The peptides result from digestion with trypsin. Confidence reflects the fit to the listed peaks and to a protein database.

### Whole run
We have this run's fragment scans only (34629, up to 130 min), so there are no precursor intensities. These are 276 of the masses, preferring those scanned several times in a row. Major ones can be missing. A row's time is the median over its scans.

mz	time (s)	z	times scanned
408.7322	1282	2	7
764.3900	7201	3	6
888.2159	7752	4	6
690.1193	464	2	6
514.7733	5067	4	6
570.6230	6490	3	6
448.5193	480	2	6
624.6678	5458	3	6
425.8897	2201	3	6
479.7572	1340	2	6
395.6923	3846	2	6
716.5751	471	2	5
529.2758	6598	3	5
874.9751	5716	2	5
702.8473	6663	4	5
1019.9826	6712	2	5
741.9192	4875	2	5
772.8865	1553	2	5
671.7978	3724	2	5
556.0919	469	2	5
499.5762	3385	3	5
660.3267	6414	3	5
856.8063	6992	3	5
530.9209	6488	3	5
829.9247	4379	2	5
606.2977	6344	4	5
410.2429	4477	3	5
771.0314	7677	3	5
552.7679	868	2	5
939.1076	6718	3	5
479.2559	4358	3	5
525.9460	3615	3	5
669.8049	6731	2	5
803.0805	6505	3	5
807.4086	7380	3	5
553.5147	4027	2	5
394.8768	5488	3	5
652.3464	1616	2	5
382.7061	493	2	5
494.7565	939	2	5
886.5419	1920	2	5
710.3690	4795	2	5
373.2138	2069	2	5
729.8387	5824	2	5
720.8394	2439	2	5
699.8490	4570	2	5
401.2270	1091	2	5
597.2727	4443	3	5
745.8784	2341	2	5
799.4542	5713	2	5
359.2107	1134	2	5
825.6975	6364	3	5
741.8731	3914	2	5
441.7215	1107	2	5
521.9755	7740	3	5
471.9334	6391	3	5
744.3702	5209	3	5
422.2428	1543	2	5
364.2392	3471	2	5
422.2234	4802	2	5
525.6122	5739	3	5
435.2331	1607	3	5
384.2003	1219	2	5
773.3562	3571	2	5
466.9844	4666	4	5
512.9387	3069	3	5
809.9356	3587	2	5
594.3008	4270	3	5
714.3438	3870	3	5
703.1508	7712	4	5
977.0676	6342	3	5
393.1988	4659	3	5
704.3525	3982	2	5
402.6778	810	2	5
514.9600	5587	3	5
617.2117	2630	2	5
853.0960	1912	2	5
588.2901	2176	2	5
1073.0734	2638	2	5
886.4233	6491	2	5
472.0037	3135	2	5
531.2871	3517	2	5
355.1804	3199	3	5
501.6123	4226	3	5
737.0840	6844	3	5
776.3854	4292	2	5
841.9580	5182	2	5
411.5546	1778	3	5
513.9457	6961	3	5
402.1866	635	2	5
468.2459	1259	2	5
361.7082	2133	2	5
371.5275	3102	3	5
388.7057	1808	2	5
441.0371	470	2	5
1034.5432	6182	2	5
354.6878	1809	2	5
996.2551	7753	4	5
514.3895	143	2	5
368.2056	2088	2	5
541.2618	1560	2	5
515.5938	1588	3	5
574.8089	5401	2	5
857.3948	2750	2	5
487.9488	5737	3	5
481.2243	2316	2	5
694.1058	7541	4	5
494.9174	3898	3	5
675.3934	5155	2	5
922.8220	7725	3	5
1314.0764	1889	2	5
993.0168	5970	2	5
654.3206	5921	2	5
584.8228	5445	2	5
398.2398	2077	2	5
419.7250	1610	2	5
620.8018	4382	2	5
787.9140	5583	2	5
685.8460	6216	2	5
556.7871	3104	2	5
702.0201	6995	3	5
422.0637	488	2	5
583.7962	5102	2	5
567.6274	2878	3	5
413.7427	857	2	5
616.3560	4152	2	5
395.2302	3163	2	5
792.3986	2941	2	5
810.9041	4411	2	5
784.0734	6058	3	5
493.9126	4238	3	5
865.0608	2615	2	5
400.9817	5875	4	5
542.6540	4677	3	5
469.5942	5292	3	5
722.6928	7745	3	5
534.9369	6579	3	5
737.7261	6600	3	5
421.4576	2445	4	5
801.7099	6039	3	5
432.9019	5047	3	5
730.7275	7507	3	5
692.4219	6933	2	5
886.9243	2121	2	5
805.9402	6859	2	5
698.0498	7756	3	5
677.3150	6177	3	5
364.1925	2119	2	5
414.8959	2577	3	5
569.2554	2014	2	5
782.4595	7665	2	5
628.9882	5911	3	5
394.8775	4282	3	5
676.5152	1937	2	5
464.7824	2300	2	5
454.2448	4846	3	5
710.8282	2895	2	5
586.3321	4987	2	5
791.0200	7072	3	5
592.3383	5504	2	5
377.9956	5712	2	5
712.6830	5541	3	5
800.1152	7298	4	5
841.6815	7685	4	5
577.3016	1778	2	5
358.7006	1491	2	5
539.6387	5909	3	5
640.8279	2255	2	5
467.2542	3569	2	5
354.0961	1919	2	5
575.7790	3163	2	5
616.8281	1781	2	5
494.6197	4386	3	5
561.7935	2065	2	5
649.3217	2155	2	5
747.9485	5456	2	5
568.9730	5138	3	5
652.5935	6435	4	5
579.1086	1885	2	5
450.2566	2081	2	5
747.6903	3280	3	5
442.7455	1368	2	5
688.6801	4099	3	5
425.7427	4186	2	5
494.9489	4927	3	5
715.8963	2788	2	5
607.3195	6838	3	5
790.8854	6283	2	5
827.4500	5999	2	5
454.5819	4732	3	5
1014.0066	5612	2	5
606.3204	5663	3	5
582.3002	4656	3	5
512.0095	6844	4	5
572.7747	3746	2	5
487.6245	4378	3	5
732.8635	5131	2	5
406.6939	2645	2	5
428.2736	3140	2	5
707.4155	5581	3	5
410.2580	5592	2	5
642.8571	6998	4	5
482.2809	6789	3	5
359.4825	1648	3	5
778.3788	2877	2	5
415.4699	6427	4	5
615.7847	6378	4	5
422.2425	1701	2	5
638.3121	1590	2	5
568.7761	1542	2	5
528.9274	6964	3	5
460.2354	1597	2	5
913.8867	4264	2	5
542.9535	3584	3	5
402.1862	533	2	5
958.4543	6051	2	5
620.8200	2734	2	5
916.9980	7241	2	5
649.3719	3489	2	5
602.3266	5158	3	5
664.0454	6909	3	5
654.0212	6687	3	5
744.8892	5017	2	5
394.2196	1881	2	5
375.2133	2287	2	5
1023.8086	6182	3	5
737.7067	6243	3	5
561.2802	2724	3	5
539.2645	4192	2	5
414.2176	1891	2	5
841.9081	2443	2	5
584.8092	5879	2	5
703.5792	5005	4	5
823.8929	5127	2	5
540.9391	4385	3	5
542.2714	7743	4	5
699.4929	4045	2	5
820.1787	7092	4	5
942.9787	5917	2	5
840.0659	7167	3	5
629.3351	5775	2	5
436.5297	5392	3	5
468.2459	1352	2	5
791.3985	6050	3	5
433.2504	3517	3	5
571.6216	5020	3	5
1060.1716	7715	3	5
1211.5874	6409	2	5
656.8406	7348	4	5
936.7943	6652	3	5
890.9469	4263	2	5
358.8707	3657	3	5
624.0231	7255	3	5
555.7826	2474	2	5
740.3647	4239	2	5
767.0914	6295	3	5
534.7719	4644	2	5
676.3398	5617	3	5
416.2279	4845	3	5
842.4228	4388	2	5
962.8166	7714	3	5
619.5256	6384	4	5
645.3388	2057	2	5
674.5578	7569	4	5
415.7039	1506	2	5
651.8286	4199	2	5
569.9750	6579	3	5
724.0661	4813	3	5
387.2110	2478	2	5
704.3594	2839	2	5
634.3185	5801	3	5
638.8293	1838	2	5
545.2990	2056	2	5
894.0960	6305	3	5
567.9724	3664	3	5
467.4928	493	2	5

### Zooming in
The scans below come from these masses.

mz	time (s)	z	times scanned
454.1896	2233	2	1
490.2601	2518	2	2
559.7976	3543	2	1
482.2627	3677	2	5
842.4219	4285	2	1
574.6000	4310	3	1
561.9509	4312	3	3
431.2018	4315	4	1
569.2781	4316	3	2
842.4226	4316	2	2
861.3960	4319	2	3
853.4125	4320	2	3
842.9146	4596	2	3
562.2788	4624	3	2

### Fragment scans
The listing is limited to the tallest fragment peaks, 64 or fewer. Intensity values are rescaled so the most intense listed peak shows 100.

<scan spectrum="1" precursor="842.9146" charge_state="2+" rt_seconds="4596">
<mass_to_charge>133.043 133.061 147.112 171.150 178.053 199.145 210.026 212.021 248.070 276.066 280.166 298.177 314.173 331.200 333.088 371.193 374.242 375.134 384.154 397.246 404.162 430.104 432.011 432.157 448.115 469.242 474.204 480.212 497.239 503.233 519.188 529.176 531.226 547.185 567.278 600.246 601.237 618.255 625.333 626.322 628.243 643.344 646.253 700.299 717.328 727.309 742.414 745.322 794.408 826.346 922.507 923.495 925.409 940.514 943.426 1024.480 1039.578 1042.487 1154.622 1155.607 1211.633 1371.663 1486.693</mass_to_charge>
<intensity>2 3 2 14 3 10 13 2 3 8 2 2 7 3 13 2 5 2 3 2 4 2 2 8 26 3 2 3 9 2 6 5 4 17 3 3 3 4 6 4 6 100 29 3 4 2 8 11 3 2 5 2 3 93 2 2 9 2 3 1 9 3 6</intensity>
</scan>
ID: VVDC(cam)GDVPTVPGN(deam)NIK
Match confidence: high, 95%
Matched peaks:
* 133.043 = Imm-C(cam)
* 147.112 = y1
* 171.150 = a2
* 199.145 = b2
* 248.070 = int DC(cam)-CO
* 276.066 = int DC(cam)
* 280.166 = int VPT-H2O
* 298.177 = int VPT
* 314.173 = b3
* 333.088 = int DC(cam)G
* 374.242 = y3
* 375.134 = int VDC(cam)
* 384.154 = int PGN(deam)N
* 397.246 = int VPTV
* 432.157 = int VDC(cam)G
* 448.115 = int DC(cam)GD
* 474.204 = b4
* 497.239 = int PGN(deam)NI
* 503.233 = a5
* 531.226 = b5
* 567.278 = int PTVPGN(deam)
* 618.255 = a6
* 626.322 = y6-NH3
* 628.243 = b6-H2O
* 643.344 = y6
* 646.253 = b6
* 717.328 = a7
* 727.309 = b7-H2O
* 742.414 = y7
* 745.322 = b7
* 922.507 = y9-H2O
* 923.495 = y9-NH3
* 925.409 = b9-H2O
* 940.514 = y9
* 943.426 = b9
* 1024.480 = b10-H2O
* 1039.578 = y10
* 1042.487 = b10
* 1154.622 = y11
* 1211.633 = y12
* 1371.663 = y13
* 1486.693 = y14

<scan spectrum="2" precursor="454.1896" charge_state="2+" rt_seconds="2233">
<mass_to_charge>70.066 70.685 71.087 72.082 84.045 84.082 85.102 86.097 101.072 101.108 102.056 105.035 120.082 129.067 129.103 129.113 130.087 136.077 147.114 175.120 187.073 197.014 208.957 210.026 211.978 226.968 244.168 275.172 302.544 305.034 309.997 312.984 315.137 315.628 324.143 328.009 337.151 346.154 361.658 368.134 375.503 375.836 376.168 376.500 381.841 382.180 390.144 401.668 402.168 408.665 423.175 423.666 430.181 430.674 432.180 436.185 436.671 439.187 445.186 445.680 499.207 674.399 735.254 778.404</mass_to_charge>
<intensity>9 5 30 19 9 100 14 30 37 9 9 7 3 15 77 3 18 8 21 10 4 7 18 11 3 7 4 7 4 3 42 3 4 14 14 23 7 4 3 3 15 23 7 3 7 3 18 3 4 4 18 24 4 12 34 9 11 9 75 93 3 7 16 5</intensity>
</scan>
ID: no peptide assigned

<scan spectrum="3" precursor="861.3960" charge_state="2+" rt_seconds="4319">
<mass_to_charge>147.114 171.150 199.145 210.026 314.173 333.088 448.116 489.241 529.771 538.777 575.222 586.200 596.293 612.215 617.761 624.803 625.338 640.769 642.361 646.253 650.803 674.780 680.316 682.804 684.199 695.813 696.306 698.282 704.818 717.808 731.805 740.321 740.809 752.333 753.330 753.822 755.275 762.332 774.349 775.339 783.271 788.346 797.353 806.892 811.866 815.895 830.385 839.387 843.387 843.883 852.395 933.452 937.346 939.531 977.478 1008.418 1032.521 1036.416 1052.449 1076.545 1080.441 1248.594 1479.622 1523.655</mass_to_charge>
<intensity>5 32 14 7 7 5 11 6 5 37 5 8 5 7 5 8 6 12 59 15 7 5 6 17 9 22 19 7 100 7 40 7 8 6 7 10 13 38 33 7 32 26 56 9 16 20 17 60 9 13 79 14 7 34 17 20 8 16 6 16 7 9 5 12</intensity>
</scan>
ID: not identified

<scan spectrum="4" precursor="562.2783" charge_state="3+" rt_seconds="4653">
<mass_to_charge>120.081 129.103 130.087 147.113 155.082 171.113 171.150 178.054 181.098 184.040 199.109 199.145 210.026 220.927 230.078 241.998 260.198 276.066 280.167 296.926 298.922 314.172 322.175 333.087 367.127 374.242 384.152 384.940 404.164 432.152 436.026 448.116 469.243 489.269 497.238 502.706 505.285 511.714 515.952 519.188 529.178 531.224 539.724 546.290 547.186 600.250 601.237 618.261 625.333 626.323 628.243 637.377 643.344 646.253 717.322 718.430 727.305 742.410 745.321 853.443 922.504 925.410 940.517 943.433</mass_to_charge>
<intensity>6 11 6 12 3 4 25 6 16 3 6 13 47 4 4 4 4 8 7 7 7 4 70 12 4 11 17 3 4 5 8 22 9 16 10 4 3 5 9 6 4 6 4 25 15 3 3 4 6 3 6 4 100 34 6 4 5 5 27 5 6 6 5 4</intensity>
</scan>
The same neutral mass as scan 1, at another charge. Recurring here: that scan's b5, b6, b7, y1, y3, y6, y7 and y9.
ID: VVDC(cam)GDVPTVPGN(deam)NIK
Match confidence: high, 95%
Matched peaks:
* 129.103 = y1-H2O
* 130.087 = y1-NH3
* 147.113 = y1
* 155.082 = int PG
* 171.113 = int PT-CO
* 171.150 = a2
* 181.098 = int PT-H2O
* 199.109 = int PT
* 199.145 = b2
* 230.078 = int N(deam)N
* 260.198 = y2
* 276.066 = int DC(cam)
* 314.172 = b3
* 322.175 = y6++
* 333.087 = int DC(cam)G
* 374.242 = y3
* 384.152 = int PGN(deam)N
* 448.116 = int DC(cam)GD
* 489.269 = y4
* 497.238 = int PGN(deam)NI
* 531.224 = b5
* 546.290 = y5
* 618.261 = a6
* 626.323 = y6-NH3
* 628.243 = b6-H2O
* 643.344 = y6
* 646.253 = b6
* 717.322 = a7
* 727.305 = b7-H2O
* 742.410 = y7
* 745.321 = b7
* 922.504 = y9-H2O
* 925.410 = b9-H2O
* 940.517 = y9

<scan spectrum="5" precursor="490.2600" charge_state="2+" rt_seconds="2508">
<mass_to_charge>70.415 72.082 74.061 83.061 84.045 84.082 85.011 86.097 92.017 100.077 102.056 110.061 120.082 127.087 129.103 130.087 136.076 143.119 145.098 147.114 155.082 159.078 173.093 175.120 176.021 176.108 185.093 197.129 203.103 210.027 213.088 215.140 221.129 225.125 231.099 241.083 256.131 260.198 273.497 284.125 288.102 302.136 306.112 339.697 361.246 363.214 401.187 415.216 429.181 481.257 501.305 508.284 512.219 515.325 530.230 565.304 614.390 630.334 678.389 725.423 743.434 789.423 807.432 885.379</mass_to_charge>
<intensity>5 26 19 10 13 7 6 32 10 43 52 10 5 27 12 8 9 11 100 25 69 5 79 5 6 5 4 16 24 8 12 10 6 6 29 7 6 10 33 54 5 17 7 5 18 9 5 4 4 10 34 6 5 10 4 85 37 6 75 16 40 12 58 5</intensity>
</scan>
ID: ATELGM(ox)TLK
Match confidence: very high, 99%
Matched peaks:
* 74.061 = Imm-T
* 84.045 = Imm-E-H2O
* 84.082 = Imm-K-NH3
* 86.097 = Imm-L/I
* 102.056 = Imm-E
* 129.103 = y1-H2O
* 130.087 = y1-NH3
* 145.098 = a2
* 147.114 = y1
* 155.082 = b2-H2O
* 173.093 = b2
* 197.129 = int TL-H2O
* 203.103 = int TE-CO
* 213.088 = int TE-H2O
* 215.140 = int TL
* 231.099 = int TE
* 260.198 = y2
* 284.125 = b3-H2O
* 288.102 = int GM(ox)T-H2O
* 302.136 = b3
* 306.112 = int GM(ox)T
* 339.697 = y6++
* 361.246 = y3
* 415.216 = b4
* 481.257 = parent-H2O++
* 501.305 = y5-CH4SO
* 508.284 = y4
* 565.304 = y5
* 614.390 = y6-CH4SO
* 678.389 = y6
* 743.434 = y7-CH4SO
* 789.423 = y7-H2O
* 807.432 = y7

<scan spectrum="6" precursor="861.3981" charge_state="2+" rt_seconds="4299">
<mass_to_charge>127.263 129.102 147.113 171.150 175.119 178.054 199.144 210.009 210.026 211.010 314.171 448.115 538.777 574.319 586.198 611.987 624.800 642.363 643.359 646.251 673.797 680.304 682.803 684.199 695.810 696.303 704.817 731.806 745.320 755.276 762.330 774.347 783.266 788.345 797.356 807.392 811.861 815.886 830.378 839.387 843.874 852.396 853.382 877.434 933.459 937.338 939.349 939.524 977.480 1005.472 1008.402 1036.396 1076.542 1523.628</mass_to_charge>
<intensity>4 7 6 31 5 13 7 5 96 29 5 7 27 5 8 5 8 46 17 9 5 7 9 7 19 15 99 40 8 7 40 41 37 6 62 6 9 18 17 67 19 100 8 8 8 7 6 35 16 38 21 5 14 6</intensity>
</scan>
ID: none found

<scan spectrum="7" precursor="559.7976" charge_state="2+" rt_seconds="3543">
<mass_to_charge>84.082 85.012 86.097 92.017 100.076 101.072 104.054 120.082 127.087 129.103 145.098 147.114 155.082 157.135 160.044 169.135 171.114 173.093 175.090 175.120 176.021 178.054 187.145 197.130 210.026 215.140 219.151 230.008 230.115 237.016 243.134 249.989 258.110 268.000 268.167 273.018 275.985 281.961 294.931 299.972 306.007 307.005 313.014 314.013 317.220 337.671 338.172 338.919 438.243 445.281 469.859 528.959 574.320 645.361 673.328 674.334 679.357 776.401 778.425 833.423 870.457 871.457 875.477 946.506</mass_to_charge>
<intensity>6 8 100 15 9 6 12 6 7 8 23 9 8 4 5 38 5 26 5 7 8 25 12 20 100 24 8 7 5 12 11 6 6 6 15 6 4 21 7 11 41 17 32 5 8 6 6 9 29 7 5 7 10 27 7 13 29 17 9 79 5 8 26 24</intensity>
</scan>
ID: ATLGMAEQGLK
Match confidence: very high, 99%
Matched peaks:
* 84.082 = Imm-K-NH3
* 86.097 = Imm-L/I
* 101.072 = Imm-Q
* 104.054 = Imm-M
* 129.103 = y1-H2O
* 145.098 = a2
* 147.114 = y1
* 155.082 = b2-H2O
* 173.093 = b2
* 268.167 = b3-H2O
* 317.220 = y3
* 445.281 = y4
* 574.320 = y5
* 645.361 = y6
* 776.401 = y7
* 833.423 = y8
* 946.506 = y9

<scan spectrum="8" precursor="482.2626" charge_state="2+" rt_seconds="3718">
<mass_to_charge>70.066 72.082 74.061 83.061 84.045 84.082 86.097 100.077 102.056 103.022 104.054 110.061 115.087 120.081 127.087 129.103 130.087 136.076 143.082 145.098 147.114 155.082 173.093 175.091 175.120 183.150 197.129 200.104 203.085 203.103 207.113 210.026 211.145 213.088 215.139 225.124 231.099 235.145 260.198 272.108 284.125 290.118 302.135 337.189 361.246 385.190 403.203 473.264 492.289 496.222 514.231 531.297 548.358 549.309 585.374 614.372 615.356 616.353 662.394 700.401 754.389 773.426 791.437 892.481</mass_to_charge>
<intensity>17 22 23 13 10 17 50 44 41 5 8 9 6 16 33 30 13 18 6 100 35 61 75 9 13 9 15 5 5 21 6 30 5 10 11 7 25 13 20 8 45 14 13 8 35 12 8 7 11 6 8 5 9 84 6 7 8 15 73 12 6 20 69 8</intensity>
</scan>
Relative to scan 5, the neutral mass is about 15.99 Da lighter. Shared peaks include that scan's b2, b3, y1, y2 and y3. Shifted by that mass: scan 5's y4 to 492.289, y5 to 549.309, y6 to 662.394, y7 to 791.437.
ID: ATELGMTLK
Match confidence: very high, 99%
Matched peaks:
* 74.061 = Imm-T
* 84.045 = Imm-E-H2O
* 84.082 = Imm-K-NH3
* 86.097 = Imm-L/I
* 102.056 = Imm-E
* 104.054 = Imm-M
* 129.103 = y1-H2O
* 130.087 = y1-NH3
* 145.098 = a2
* 147.114 = y1
* 155.082 = b2-H2O
* 173.093 = b2
* 197.129 = int TL-H2O
* 203.103 = int TE-CO
* 213.088 = int TE-H2O
* 215.139 = int TL
* 231.099 = int TE
* 260.198 = y2
* 272.108 = int GMT-H2O
* 284.125 = b3-H2O
* 290.118 = int GMT
* 302.135 = b3
* 361.246 = y3
* 403.203 = int LGMT
* 473.264 = parent-H2O++
* 492.289 = y4
* 531.297 = y5-H2O
* 549.309 = y5
* 662.394 = y6
* 773.426 = y7-H2O
* 791.437 = y7
* 892.481 = y8

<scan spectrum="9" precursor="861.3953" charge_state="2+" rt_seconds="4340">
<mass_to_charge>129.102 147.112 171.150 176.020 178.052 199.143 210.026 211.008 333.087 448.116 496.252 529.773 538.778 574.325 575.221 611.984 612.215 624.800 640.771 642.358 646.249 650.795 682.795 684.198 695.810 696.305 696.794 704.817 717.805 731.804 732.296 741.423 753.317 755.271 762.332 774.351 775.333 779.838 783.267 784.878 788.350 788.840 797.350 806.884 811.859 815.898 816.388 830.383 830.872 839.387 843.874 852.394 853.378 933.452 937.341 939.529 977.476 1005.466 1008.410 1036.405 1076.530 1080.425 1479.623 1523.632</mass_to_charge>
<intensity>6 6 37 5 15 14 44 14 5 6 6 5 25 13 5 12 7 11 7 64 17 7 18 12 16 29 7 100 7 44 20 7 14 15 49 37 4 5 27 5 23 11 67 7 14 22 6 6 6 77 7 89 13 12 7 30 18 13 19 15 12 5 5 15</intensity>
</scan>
ID: none found

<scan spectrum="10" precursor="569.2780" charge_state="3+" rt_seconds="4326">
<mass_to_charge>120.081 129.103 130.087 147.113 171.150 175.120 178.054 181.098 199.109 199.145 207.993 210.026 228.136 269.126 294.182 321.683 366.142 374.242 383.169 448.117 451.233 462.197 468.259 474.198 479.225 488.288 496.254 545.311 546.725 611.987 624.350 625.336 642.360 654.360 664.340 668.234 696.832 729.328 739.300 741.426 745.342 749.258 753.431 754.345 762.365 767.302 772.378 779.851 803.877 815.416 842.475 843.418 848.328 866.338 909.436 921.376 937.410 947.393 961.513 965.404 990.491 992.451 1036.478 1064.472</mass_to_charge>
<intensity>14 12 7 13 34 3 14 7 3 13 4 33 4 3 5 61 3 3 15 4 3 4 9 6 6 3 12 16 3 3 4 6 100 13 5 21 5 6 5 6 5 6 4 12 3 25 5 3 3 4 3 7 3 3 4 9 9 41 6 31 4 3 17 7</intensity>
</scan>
Against scan 1, the neutral mass is about 21.00 Da heavier. Recurring here: scan 1's b2, b4, y1 and y3.
ID: VVDC(cam)GDVPTVPGNNIK with a sodium ion in place of a proton (+21.982 Da) (unlocalised)
Match confidence: high, 90%
Matched peaks:
* 129.103 = y1-H2O
* 130.087 = y1-NH3
* 147.113 = y1
* 171.150 = a2
* 181.098 = int PT-H2O
* 199.109 = int PT
* 199.145 = b2
* 228.136 = int NI
* 269.126 = int PGN
* 321.683 = y6++
* 374.242 = y3
* 383.169 = int PGNN
* 474.198 = b4
* 488.288 = y4
* 496.254 = int PGNNI
* 545.311 = y5
* 625.336 = y6-NH3
* 642.360 = y6
* 668.234 = b6
* 696.832 = y13++
* 741.426 = y7
* 745.342 = y14-H2O++
* 754.345 = y14++
* 767.302 = b7
* 803.877 = y15++
* 842.475 = y8
* 937.410 = a9
* 947.393 = b9-H2O
* 965.404 = b9
* 1036.478 = a10
* 1064.472 = b10

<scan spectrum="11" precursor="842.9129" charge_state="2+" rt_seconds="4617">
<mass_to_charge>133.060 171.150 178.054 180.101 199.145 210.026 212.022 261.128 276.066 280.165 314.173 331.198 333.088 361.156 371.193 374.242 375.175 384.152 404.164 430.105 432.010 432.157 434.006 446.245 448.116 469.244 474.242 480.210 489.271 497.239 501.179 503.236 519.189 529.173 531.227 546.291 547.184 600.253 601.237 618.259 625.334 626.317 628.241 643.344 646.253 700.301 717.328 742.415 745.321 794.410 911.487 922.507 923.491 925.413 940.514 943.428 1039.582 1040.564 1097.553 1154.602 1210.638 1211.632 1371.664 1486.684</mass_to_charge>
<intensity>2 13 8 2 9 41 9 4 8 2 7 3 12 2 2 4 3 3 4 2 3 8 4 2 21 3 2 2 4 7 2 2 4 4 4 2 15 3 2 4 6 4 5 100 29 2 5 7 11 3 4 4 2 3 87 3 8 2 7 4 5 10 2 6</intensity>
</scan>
The same neutral mass as scan 4, in a different charge state. The peaks in common include that scan's b6, b7, y3, y4, y5, y6, y7 and y9.
ID: VVDC(cam)GDVPTVPGN(deam)NIK
Match confidence: very high, 98%
Matched peaks:
* 171.150 = a2
* 199.145 = b2
* 276.066 = int DC(cam)
* 314.173 = b3
* 333.088 = int DC(cam)G
* 374.242 = y3
* 384.152 = int PGN(deam)N
* 432.157 = int VDC(cam)G
* 448.116 = int DC(cam)GD
* 489.271 = y4
* 497.239 = int PGN(deam)NI
* 531.227 = b5
* 546.291 = y5
* 618.259 = a6
* 626.317 = y6-NH3
* 628.241 = b6-H2O
* 643.344 = y6
* 646.253 = b6
* 717.328 = a7
* 742.415 = y7
* 745.321 = b7
* 922.507 = y9-H2O
* 923.491 = y9-NH3
* 925.413 = b9-H2O
* 940.514 = y9
* 943.428 = b9
* 1039.582 = y10
* 1154.602 = y11
* 1211.632 = y12
* 1371.664 = y13
* 1486.684 = y14

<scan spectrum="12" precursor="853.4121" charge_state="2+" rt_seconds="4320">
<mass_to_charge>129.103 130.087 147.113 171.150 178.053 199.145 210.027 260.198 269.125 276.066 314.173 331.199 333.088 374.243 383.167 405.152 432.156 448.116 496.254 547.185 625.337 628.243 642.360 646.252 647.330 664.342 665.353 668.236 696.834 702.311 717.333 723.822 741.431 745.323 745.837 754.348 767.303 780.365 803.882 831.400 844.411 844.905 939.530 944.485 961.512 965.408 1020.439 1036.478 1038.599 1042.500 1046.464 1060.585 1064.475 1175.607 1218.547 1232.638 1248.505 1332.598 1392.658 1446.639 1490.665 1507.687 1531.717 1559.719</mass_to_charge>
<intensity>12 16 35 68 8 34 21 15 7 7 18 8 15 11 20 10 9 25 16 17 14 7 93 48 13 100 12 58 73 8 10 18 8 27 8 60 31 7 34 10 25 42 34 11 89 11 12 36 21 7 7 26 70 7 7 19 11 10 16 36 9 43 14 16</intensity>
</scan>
Same neutral mass as scan 10, in a different charge state and at about the same time. The peaks in common include that scan's b10, y1, y3, y6, y7, y13++, y14++ and y15++.
ID: VVDC(cam)GDVPTVPGNNIK with a sodium ion in place of a proton (+21.982 Da) (unlocalised)
Match confidence: high, 90%
Matched peaks:
* 129.103 = y1-H2O
* 130.087 = y1-NH3
* 147.113 = y1
* 171.150 = a2
* 199.145 = b2
* 260.198 = y2
* 269.125 = int PGN
* 276.066 = int DC(cam)
* 314.173 = b3
* 333.088 = int DC(cam)G
* 374.243 = y3
* 383.167 = int PGNN
* 432.156 = int VDC(cam)G
* 496.254 = int PGNNI
* 625.337 = y6-NH3
* 642.360 = y6
* 668.236 = b6
* 696.834 = y13++
* 741.431 = y7
* 745.837 = y14-NH3++
* 754.348 = y14++
* 767.303 = b7
* 803.882 = y15++
* 844.411 = parent-H2O++
* 844.905 = parent-NH3++
* 939.530 = y9
* 965.408 = b9
* 1036.478 = a10
* 1038.599 = y10
* 1046.464 = b10-H2O
* 1064.475 = b10
* 1175.607 = y11
* 1218.547 = b12
* 1232.638 = y12
* 1332.598 = b13
* 1392.658 = y13
* 1446.639 = b14
* 1490.665 = y14-NH3
* 1507.687 = y14
* 1531.717 = a15
* 1559.719 = b15

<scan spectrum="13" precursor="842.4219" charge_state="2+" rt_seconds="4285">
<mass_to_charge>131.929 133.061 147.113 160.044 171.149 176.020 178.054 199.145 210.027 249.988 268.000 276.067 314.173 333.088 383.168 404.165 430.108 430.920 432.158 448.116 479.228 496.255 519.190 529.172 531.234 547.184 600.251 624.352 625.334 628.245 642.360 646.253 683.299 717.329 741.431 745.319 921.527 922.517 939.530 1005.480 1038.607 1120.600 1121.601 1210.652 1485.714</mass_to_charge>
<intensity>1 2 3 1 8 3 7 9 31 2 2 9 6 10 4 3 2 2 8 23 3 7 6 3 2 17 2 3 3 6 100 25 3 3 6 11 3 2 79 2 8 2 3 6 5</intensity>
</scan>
Against scan 11, the neutral mass is about 0.98 Da lighter. The peaks in common include that scan's b2, b3, b6 and b7. Shifted by that mass: that scan's y6 to 642.360, y7 to 741.431, y9 to 939.530, y10 to 1038.607, y12 to 1210.652.
ID: VVDC(cam)GDVPTVPGNNIK
Match confidence: very high, 99%
Matched peaks:
* 147.113 = y1
* 171.149 = a2
* 199.145 = b2
* 276.067 = int DC(cam)
* 314.173 = b3
* 333.088 = int DC(cam)G
* 383.168 = int PGNN
* 432.158 = int VDC(cam)G
* 448.116 = int DC(cam)GD
* 496.255 = int PGNNI
* 625.334 = y6-NH3
* 628.245 = b6-H2O
* 642.360 = y6
* 646.253 = b6
* 717.329 = a7
* 741.431 = y7
* 745.319 = b7
* 921.527 = y9-H2O
* 939.530 = y9
* 1038.607 = y10
* 1210.652 = y12
* 1485.714 = y14

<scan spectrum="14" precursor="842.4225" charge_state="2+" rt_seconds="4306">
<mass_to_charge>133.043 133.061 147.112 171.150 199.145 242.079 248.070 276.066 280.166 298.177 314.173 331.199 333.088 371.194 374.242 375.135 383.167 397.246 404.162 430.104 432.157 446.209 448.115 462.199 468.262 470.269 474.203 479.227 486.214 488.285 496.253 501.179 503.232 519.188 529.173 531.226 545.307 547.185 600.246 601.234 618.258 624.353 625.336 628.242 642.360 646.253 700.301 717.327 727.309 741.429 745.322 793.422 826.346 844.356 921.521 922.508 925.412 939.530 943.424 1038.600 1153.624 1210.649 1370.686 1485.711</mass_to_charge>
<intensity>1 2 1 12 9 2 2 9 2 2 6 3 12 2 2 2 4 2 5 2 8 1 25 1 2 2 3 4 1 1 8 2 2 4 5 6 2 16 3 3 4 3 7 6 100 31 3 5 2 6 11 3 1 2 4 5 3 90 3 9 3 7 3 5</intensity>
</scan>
The same precursor as scan 13 and at about the same time. Shared peaks include that scan's b7, y1, y6, y7, y9, y10, y12 and y14.
ID: VVDC(cam)GDVPTVPGNNIK
Match confidence: very high, 99%
Matched peaks:
* 133.043 = Imm-C(cam)
* 147.112 = y1
* 171.150 = a2
* 199.145 = b2
* 248.070 = int DC(cam)-CO
* 276.066 = int DC(cam)
* 280.166 = int VPT-H2O
* 298.177 = int VPT
* 314.173 = b3
* 333.088 = int DC(cam)G
* 374.242 = y3
* 375.135 = int VDC(cam)
* 383.167 = int PGNN
* 397.246 = int VPTV
* 432.157 = int VDC(cam)G
* 446.209 = a4
* 448.115 = int DC(cam)GD
* 470.269 = y9++
* 474.203 = b4
* 488.285 = y4
* 496.253 = int PGNNI
* 503.232 = a5
* 531.226 = b5
* 545.307 = y5
* 618.258 = a6
* 625.336 = y6-NH3
* 628.242 = b6-H2O
* 642.360 = y6
* 646.253 = b6
* 717.327 = a7
* 727.309 = b7-H2O
* 741.429 = y7
* 745.322 = b7
* 921.521 = y9-H2O
* 922.508 = y9-NH3
* 925.412 = b9-H2O
* 939.530 = y9
* 943.424 = b9
* 1038.600 = y10
* 1153.624 = y11
* 1210.649 = y12
* 1370.686 = y13
* 1485.711 = y14

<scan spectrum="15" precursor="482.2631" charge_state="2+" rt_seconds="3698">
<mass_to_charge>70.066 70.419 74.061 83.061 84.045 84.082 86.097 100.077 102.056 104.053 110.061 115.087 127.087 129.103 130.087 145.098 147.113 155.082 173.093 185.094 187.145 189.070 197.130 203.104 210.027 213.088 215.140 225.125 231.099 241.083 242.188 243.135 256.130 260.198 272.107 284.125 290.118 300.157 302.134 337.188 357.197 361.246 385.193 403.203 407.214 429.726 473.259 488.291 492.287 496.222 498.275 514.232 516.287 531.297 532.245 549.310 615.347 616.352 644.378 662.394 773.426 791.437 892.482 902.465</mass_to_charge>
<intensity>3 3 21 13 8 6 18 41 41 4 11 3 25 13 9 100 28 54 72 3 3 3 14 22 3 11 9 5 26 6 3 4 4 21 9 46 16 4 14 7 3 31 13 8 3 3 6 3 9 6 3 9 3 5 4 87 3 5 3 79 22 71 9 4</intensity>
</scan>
The same precursor as scan 8 and at about the same time. The peaks in common include scan 8's y1, y2, y3, y4, y5, y6, y7 and y8.
ID: ATELGMTLK
Match confidence: very high, 99%
Matched peaks:
* 74.061 = Imm-T
* 84.045 = Imm-E-H2O
* 84.082 = Imm-K-NH3
* 86.097 = Imm-L/I
* 102.056 = Imm-E
* 104.053 = Imm-M
* 129.103 = y1-H2O
* 130.087 = y1-NH3
* 145.098 = a2
* 147.113 = y1
* 155.082 = b2-H2O
* 173.093 = b2
* 187.145 = int TL-CO
* 189.070 = int GM
* 197.130 = int TL-H2O
* 203.104 = int TE-CO
* 213.088 = int TE-H2O
* 215.140 = int TL
* 225.125 = int EL-H2O
* 231.099 = int TE
* 242.188 = y2-H2O
* 243.135 = int EL
* 260.198 = y2
* 272.107 = int GMT-H2O
* 284.125 = b3-H2O
* 290.118 = int GMT
* 300.157 = int ELG
* 302.134 = b3
* 361.246 = y3
* 403.203 = int LGMT
* 473.259 = parent-H2O++
* 492.287 = y4
* 531.297 = y5-H2O
* 549.310 = y5
* 644.378 = y6-H2O
* 662.394 = y6
* 773.426 = y7-H2O
* 791.437 = y7
* 892.482 = y8

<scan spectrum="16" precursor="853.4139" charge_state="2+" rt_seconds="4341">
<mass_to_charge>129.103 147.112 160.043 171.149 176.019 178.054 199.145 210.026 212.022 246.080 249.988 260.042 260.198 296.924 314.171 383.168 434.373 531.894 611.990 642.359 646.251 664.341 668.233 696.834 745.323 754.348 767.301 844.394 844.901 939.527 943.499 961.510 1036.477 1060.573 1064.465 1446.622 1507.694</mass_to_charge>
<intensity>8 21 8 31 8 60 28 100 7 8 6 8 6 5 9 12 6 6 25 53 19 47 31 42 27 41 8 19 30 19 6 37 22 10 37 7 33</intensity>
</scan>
ID: VVDC(cam)GDVPTVPGNNIK + a sodium ion in place of a proton (+21.982 Da) (site open)
Match confidence: low, 40%
Matched peaks:
* 129.103 = y1-H2O
* 147.112 = y1
* 171.149 = a2
* 199.145 = b2
* 260.198 = y2
* 314.171 = b3
* 383.168 = int PGNN
* 642.359 = y6
* 668.233 = b6
* 696.834 = y13++
* 754.348 = y14++
* 767.301 = b7
* 844.394 = parent-H2O++
* 844.901 = parent-NH3++
* 939.527 = y9
* 1036.477 = a10
* 1064.465 = b10
* 1446.622 = b14
* 1507.694 = y14

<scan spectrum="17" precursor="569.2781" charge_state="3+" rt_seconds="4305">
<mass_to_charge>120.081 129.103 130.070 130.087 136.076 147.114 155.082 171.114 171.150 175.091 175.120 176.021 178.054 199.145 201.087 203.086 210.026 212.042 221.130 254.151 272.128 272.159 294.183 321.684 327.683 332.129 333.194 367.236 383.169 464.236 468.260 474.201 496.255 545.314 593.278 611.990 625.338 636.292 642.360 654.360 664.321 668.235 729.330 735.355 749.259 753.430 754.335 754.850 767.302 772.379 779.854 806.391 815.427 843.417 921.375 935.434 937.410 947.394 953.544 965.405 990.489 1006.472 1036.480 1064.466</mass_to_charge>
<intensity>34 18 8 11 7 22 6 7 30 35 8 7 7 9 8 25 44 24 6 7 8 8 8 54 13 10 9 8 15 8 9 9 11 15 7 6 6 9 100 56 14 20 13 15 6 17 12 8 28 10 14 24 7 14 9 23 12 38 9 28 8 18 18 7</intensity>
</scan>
Same precursor as scan 10 and at about the same time. Shared peaks include scan 10's b4, b6, b7, b9, b10, y1, y6 and y6++.
ID: VVDC(cam)GDVPTVPGNNIK, carrying a sodium ion in place of a proton (+21.982 Da) at an undetermined site
Match confidence: high, 90%
Matched peaks:
* 129.103 = y1-H2O
* 130.087 = y1-NH3
* 147.114 = y1
* 171.150 = a2
* 199.145 = b2
* 254.151 = int VPG
* 321.684 = y6++
* 383.169 = int PGNN
* 474.201 = b4
* 496.255 = int PGNNI
* 625.338 = y6-NH3
* 642.360 = y6
* 668.235 = b6
* 767.302 = b7
* 937.410 = a9
* 947.394 = b9-H2O
* 965.405 = b9
* 1036.480 = a10
* 1064.466 = b10

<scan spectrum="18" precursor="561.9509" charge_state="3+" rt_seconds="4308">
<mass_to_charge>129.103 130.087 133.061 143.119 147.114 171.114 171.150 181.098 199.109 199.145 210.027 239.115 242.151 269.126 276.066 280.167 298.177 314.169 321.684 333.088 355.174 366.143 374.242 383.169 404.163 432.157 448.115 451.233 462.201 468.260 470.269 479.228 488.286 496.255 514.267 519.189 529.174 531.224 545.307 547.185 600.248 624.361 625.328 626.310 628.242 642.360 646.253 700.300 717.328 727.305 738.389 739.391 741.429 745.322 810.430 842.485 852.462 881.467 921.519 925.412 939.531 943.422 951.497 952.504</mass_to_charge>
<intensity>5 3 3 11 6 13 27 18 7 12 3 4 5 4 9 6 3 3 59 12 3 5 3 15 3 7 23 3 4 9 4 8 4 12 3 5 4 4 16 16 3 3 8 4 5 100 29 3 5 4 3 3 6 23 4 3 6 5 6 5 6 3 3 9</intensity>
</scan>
Same neutral mass as scan 14, in a different charge state and at about the same time. Recurring here: that scan's y1, y3, y4, y5, y6, y7, y9 and y9++.
ID: VVDC(cam)GDVPTVPGNNIK
Match confidence: very high, 99%
Matched peaks:
* 129.103 = y1-H2O
* 130.087 = y1-NH3
* 147.114 = y1
* 171.114 = int PT-CO
* 171.150 = a2
* 181.098 = int PT-H2O
* 199.109 = int PT
* 199.145 = b2
* 269.126 = int PGN
* 276.066 = int DC(cam)
* 280.167 = int VPT-H2O
* 298.177 = int VPT
* 314.169 = b3
* 321.684 = y6++
* 333.088 = int DC(cam)G
* 374.242 = y3
* 383.169 = int PGNN
* 432.157 = int VDC(cam)G
* 448.115 = int DC(cam)GD
* 470.269 = y9++
* 488.286 = y4
* 496.255 = int PGNNI
* 531.224 = b5
* 545.307 = y5
* 625.328 = y6-NH3
* 628.242 = b6-H2O
* 642.360 = y6
* 646.253 = b6
* 717.328 = a7
* 727.305 = b7-H2O
* 741.429 = y7
* 745.322 = b7
* 842.485 = y8
* 921.519 = y9-H2O
* 925.412 = b9-H2O
* 939.531 = y9
* 943.422 = b9

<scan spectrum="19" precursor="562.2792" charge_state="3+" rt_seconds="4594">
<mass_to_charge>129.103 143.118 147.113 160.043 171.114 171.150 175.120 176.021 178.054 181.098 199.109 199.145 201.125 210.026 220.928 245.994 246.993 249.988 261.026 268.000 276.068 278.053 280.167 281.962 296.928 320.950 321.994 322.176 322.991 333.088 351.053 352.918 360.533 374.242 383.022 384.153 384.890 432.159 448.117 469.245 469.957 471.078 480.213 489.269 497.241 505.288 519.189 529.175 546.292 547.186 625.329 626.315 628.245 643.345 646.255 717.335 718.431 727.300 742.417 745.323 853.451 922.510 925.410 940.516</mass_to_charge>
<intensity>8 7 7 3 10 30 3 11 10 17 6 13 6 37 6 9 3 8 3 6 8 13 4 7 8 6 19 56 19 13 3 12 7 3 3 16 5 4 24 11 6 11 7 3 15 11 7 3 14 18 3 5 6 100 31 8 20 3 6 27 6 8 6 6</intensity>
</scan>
Same neutral mass as scan 1, at another charge and at about the same time. Shared peaks include that scan's b2, b6, b7, y1, y3, y6, y7 and y9.
ID: VVDC(cam)GDVPTVPGN(deam)NIK
Match confidence: high, 90%
Also possible: VVDC(cam)GDVPTVPGNN(deam)IK (very low, 5%)
Matched peaks for the first candidate:
* 129.103 = y1-H2O
* 147.113 = y1
* 171.114 = int PT-CO
* 171.150 = a2
* 181.098 = int PT-H2O
* 199.109 = int PT
* 199.145 = b2
* 201.125 = int TV
* 276.068 = int DC(cam)
* 322.176 = y6++
* 333.088 = int DC(cam)G
* 374.242 = y3
* 384.153 = int PGN(deam)N
* 432.159 = int VDC(cam)G
* 448.117 = int DC(cam)GD
* 489.269 = y4
* 497.241 = int PGN(deam)NI
* 546.292 = y5
* 626.315 = y6-NH3
* 628.245 = b6-H2O
* 643.345 = y6
* 646.255 = b6
* 742.417 = y7
* 745.323 = b7
* 922.510 = y9-H2O
* 925.410 = b9-H2O
* 940.516 = y9

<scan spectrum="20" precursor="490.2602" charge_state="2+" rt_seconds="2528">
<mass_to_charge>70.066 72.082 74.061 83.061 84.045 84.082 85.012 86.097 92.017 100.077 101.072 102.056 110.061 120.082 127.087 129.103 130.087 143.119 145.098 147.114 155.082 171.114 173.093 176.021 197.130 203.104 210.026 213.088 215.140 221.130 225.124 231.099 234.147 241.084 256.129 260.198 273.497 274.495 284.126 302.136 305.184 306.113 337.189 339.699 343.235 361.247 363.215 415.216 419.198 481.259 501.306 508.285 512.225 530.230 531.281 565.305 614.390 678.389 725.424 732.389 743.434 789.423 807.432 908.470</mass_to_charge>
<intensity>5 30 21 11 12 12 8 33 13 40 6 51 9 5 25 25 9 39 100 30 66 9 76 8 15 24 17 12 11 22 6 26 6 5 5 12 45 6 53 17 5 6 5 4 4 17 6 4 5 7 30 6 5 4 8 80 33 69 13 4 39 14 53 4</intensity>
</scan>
Same precursor as scan 5 and at about the same time. Shared peaks include that scan's y1, y2, y3, y4, y5, y6, y6++ and y7.
ID: ATELGM(ox)TLK
Match confidence: very high, 99%
Matched peaks:
* 74.061 = Imm-T
* 84.045 = Imm-E-H2O
* 84.082 = Imm-K-NH3
* 86.097 = Imm-L/I
* 102.056 = Imm-E
* 129.103 = y1-H2O
* 130.087 = y1-NH3
* 143.119 = int LG-CO
* 145.098 = a2
* 147.114 = y1
* 155.082 = b2-H2O
* 171.114 = int LG
* 173.093 = b2
* 197.130 = int TL-H2O
* 203.104 = int TE-CO
* 213.088 = int TE-H2O
* 215.140 = int TL
* 231.099 = int TE
* 260.198 = y2
* 284.126 = b3-H2O
* 302.136 = b3
* 306.113 = int GM(ox)T
* 339.699 = y6++
* 343.235 = y3-H2O
* 361.247 = y3
* 419.198 = int LGM(ox)T
* 481.259 = parent-H2O++
* 501.306 = y5-CH4SO
* 508.285 = y4
* 565.305 = y5
* 614.390 = y6-CH4SO
* 678.389 = y6
* 743.434 = y7-CH4SO
* 789.423 = y7-H2O
* 807.432 = y7

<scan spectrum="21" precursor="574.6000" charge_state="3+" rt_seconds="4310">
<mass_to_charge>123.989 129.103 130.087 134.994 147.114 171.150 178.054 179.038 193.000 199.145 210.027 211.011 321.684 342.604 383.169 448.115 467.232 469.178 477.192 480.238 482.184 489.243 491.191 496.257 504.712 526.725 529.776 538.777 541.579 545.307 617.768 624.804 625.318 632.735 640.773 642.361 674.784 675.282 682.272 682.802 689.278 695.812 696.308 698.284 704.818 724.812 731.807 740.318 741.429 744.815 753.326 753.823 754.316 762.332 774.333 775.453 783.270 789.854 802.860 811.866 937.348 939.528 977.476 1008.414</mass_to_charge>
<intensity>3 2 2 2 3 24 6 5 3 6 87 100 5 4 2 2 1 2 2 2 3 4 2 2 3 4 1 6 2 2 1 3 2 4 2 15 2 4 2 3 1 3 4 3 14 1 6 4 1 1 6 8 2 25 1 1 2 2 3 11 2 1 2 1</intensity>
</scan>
Relative to scan 18, this peptide measures about 37.95 Da heavier. Recurring here: that scan's b2, y1, y5, y6, y6++, y7 and y9. Moved by the same mass: that scan's b7 to 783.270.
ID: VVDC(cam)GDVPTVPGNNIK with a calcium ion in place of two protons (+37.947 Da) (unlocalised)
Match confidence: high, 90%
Matched peaks:
* 129.103 = y1-H2O
* 130.087 = y1-NH3
* 147.114 = y1
* 171.150 = a2
* 199.145 = b2
* 321.684 = y6++
* 383.169 = int PGNN
* 496.257 = int PGNNI
* 541.579 = y15+++
* 545.307 = y5
* 624.804 = y12++
* 642.361 = y6
* 695.812 = y13-H2O++
* 696.308 = y13-NH3++
* 704.818 = y13++
* 741.429 = y7
* 753.326 = y14-H2O++
* 753.823 = y14-NH3++
* 762.332 = y14++
* 783.270 = b7
* 802.860 = y15-H2O++
* 811.866 = y15++
* 939.528 = y9

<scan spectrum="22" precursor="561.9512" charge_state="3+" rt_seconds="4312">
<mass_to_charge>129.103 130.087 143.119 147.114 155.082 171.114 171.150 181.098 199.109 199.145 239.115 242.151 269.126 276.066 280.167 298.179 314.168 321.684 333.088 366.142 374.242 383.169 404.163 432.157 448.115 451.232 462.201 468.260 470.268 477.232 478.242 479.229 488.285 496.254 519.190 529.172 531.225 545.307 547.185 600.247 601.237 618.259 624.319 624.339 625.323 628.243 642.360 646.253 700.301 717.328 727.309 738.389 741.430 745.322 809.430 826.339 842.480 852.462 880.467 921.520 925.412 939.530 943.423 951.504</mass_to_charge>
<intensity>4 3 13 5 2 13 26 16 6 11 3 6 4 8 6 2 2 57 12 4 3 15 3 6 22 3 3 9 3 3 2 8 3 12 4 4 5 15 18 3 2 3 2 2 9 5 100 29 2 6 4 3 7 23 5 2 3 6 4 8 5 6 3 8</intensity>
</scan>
Same precursor as scan 18 and at about the same time. Recurring here: that scan's y4, y5, y6, y6++, y7, y8, y9 and y9++.
ID: VVDC(cam)GDVPTVPGNNIK
Match confidence: very high, 99%
Matched peaks:
* 129.103 = y1-H2O
* 130.087 = y1-NH3
* 147.114 = y1
* 155.082 = int PG
* 171.114 = int PT-CO
* 171.150 = a2
* 181.098 = int PT-H2O
* 199.109 = int PT
* 199.145 = b2
* 269.126 = int PGN
* 276.066 = int DC(cam)
* 280.167 = int VPT-H2O
* 298.179 = int VPT
* 321.684 = y6++
* 333.088 = int DC(cam)G
* 374.242 = y3
* 383.169 = int PGNN
* 432.157 = int VDC(cam)G
* 448.115 = int DC(cam)GD
* 470.268 = y9++
* 488.285 = y4
* 496.254 = int PGNNI
* 531.225 = b5
* 545.307 = y5
* 618.259 = a6
* 628.243 = b6-H2O
* 642.360 = y6
* 646.253 = b6
* 717.328 = a7
* 727.309 = b7-H2O
* 741.430 = y7
* 745.322 = b7
* 842.480 = y8
* 921.520 = y9-H2O
* 925.412 = b9-H2O
* 939.530 = y9
* 943.423 = b9

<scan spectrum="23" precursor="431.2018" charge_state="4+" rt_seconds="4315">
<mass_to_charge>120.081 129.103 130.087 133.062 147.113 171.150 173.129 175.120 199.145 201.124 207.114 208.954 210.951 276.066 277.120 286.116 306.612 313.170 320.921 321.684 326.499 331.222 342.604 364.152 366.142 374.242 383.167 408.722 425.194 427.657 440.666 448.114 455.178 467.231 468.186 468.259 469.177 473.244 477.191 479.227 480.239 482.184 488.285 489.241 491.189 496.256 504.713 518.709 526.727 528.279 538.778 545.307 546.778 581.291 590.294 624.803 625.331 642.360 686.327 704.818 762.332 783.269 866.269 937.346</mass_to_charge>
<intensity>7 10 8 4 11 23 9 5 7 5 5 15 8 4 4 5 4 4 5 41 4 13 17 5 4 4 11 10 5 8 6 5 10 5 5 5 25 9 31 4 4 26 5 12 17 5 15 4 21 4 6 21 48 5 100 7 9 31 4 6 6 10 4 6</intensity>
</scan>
Same neutral mass as scan 21, in a different charge state and at about the same time. The peaks in common include that scan's b7, y1, y5, y6, y6++, y12++, y13++ and y14++.
ID: VVDC(cam)GDVPTVPGNNIK + a calcium ion in place of two protons (+37.947 Da) (site open)
Match confidence: high, 90%
Matched peaks:
* 129.103 = y1-H2O
* 130.087 = y1-NH3
* 147.113 = y1
* 171.150 = a2
* 199.145 = b2
* 286.116 = int GNN
* 313.170 = y6-NH3++
* 321.684 = y6++
* 374.242 = y3
* 383.167 = int PGNN
* 488.285 = y4
* 496.256 = int PGNNI
* 528.279 = y5-NH3
* 545.307 = y5
* 624.803 = y12++
* 625.331 = y6-NH3
* 642.360 = y6
* 704.818 = y13++
* 762.332 = y14++
* 783.269 = b7

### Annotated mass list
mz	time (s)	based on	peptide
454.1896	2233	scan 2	unassigned
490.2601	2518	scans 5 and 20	ATELGM(ox)TLK
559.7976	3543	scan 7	ATLGMAEQGLK
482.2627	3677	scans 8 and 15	ATELGMTLK
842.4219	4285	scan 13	VVDC(cam)GDVPTVPGNNIK
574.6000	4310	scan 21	VVDC(cam)GDVPTVPGNNIK, carrying a calcium ion in place of two protons (+37.947 Da) at an undetermined site
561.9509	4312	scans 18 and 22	VVDC(cam)GDVPTVPGNNIK
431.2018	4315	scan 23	VVDC(cam)GDVPTVPGNNIK, carrying a calcium ion in place of two protons (+37.947 Da) at an undetermined site
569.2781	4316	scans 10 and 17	VVDC(cam)GDVPTVPGNNIK with a sodium ion in place of a proton (+21.982 Da); the site is not settled
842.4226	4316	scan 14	VVDC(cam)GDVPTVPGNNIK
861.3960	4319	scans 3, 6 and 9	unassigned
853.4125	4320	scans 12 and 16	VVDC(cam)GDVPTVPGNNIK with a sodium ion in place of a proton (+21.982 Da); the site is not settled
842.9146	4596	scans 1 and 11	VVDC(cam)GDVPTVPGN(deam)NIK
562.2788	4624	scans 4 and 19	VVDC(cam)GDVPTVPGN(deam)NIK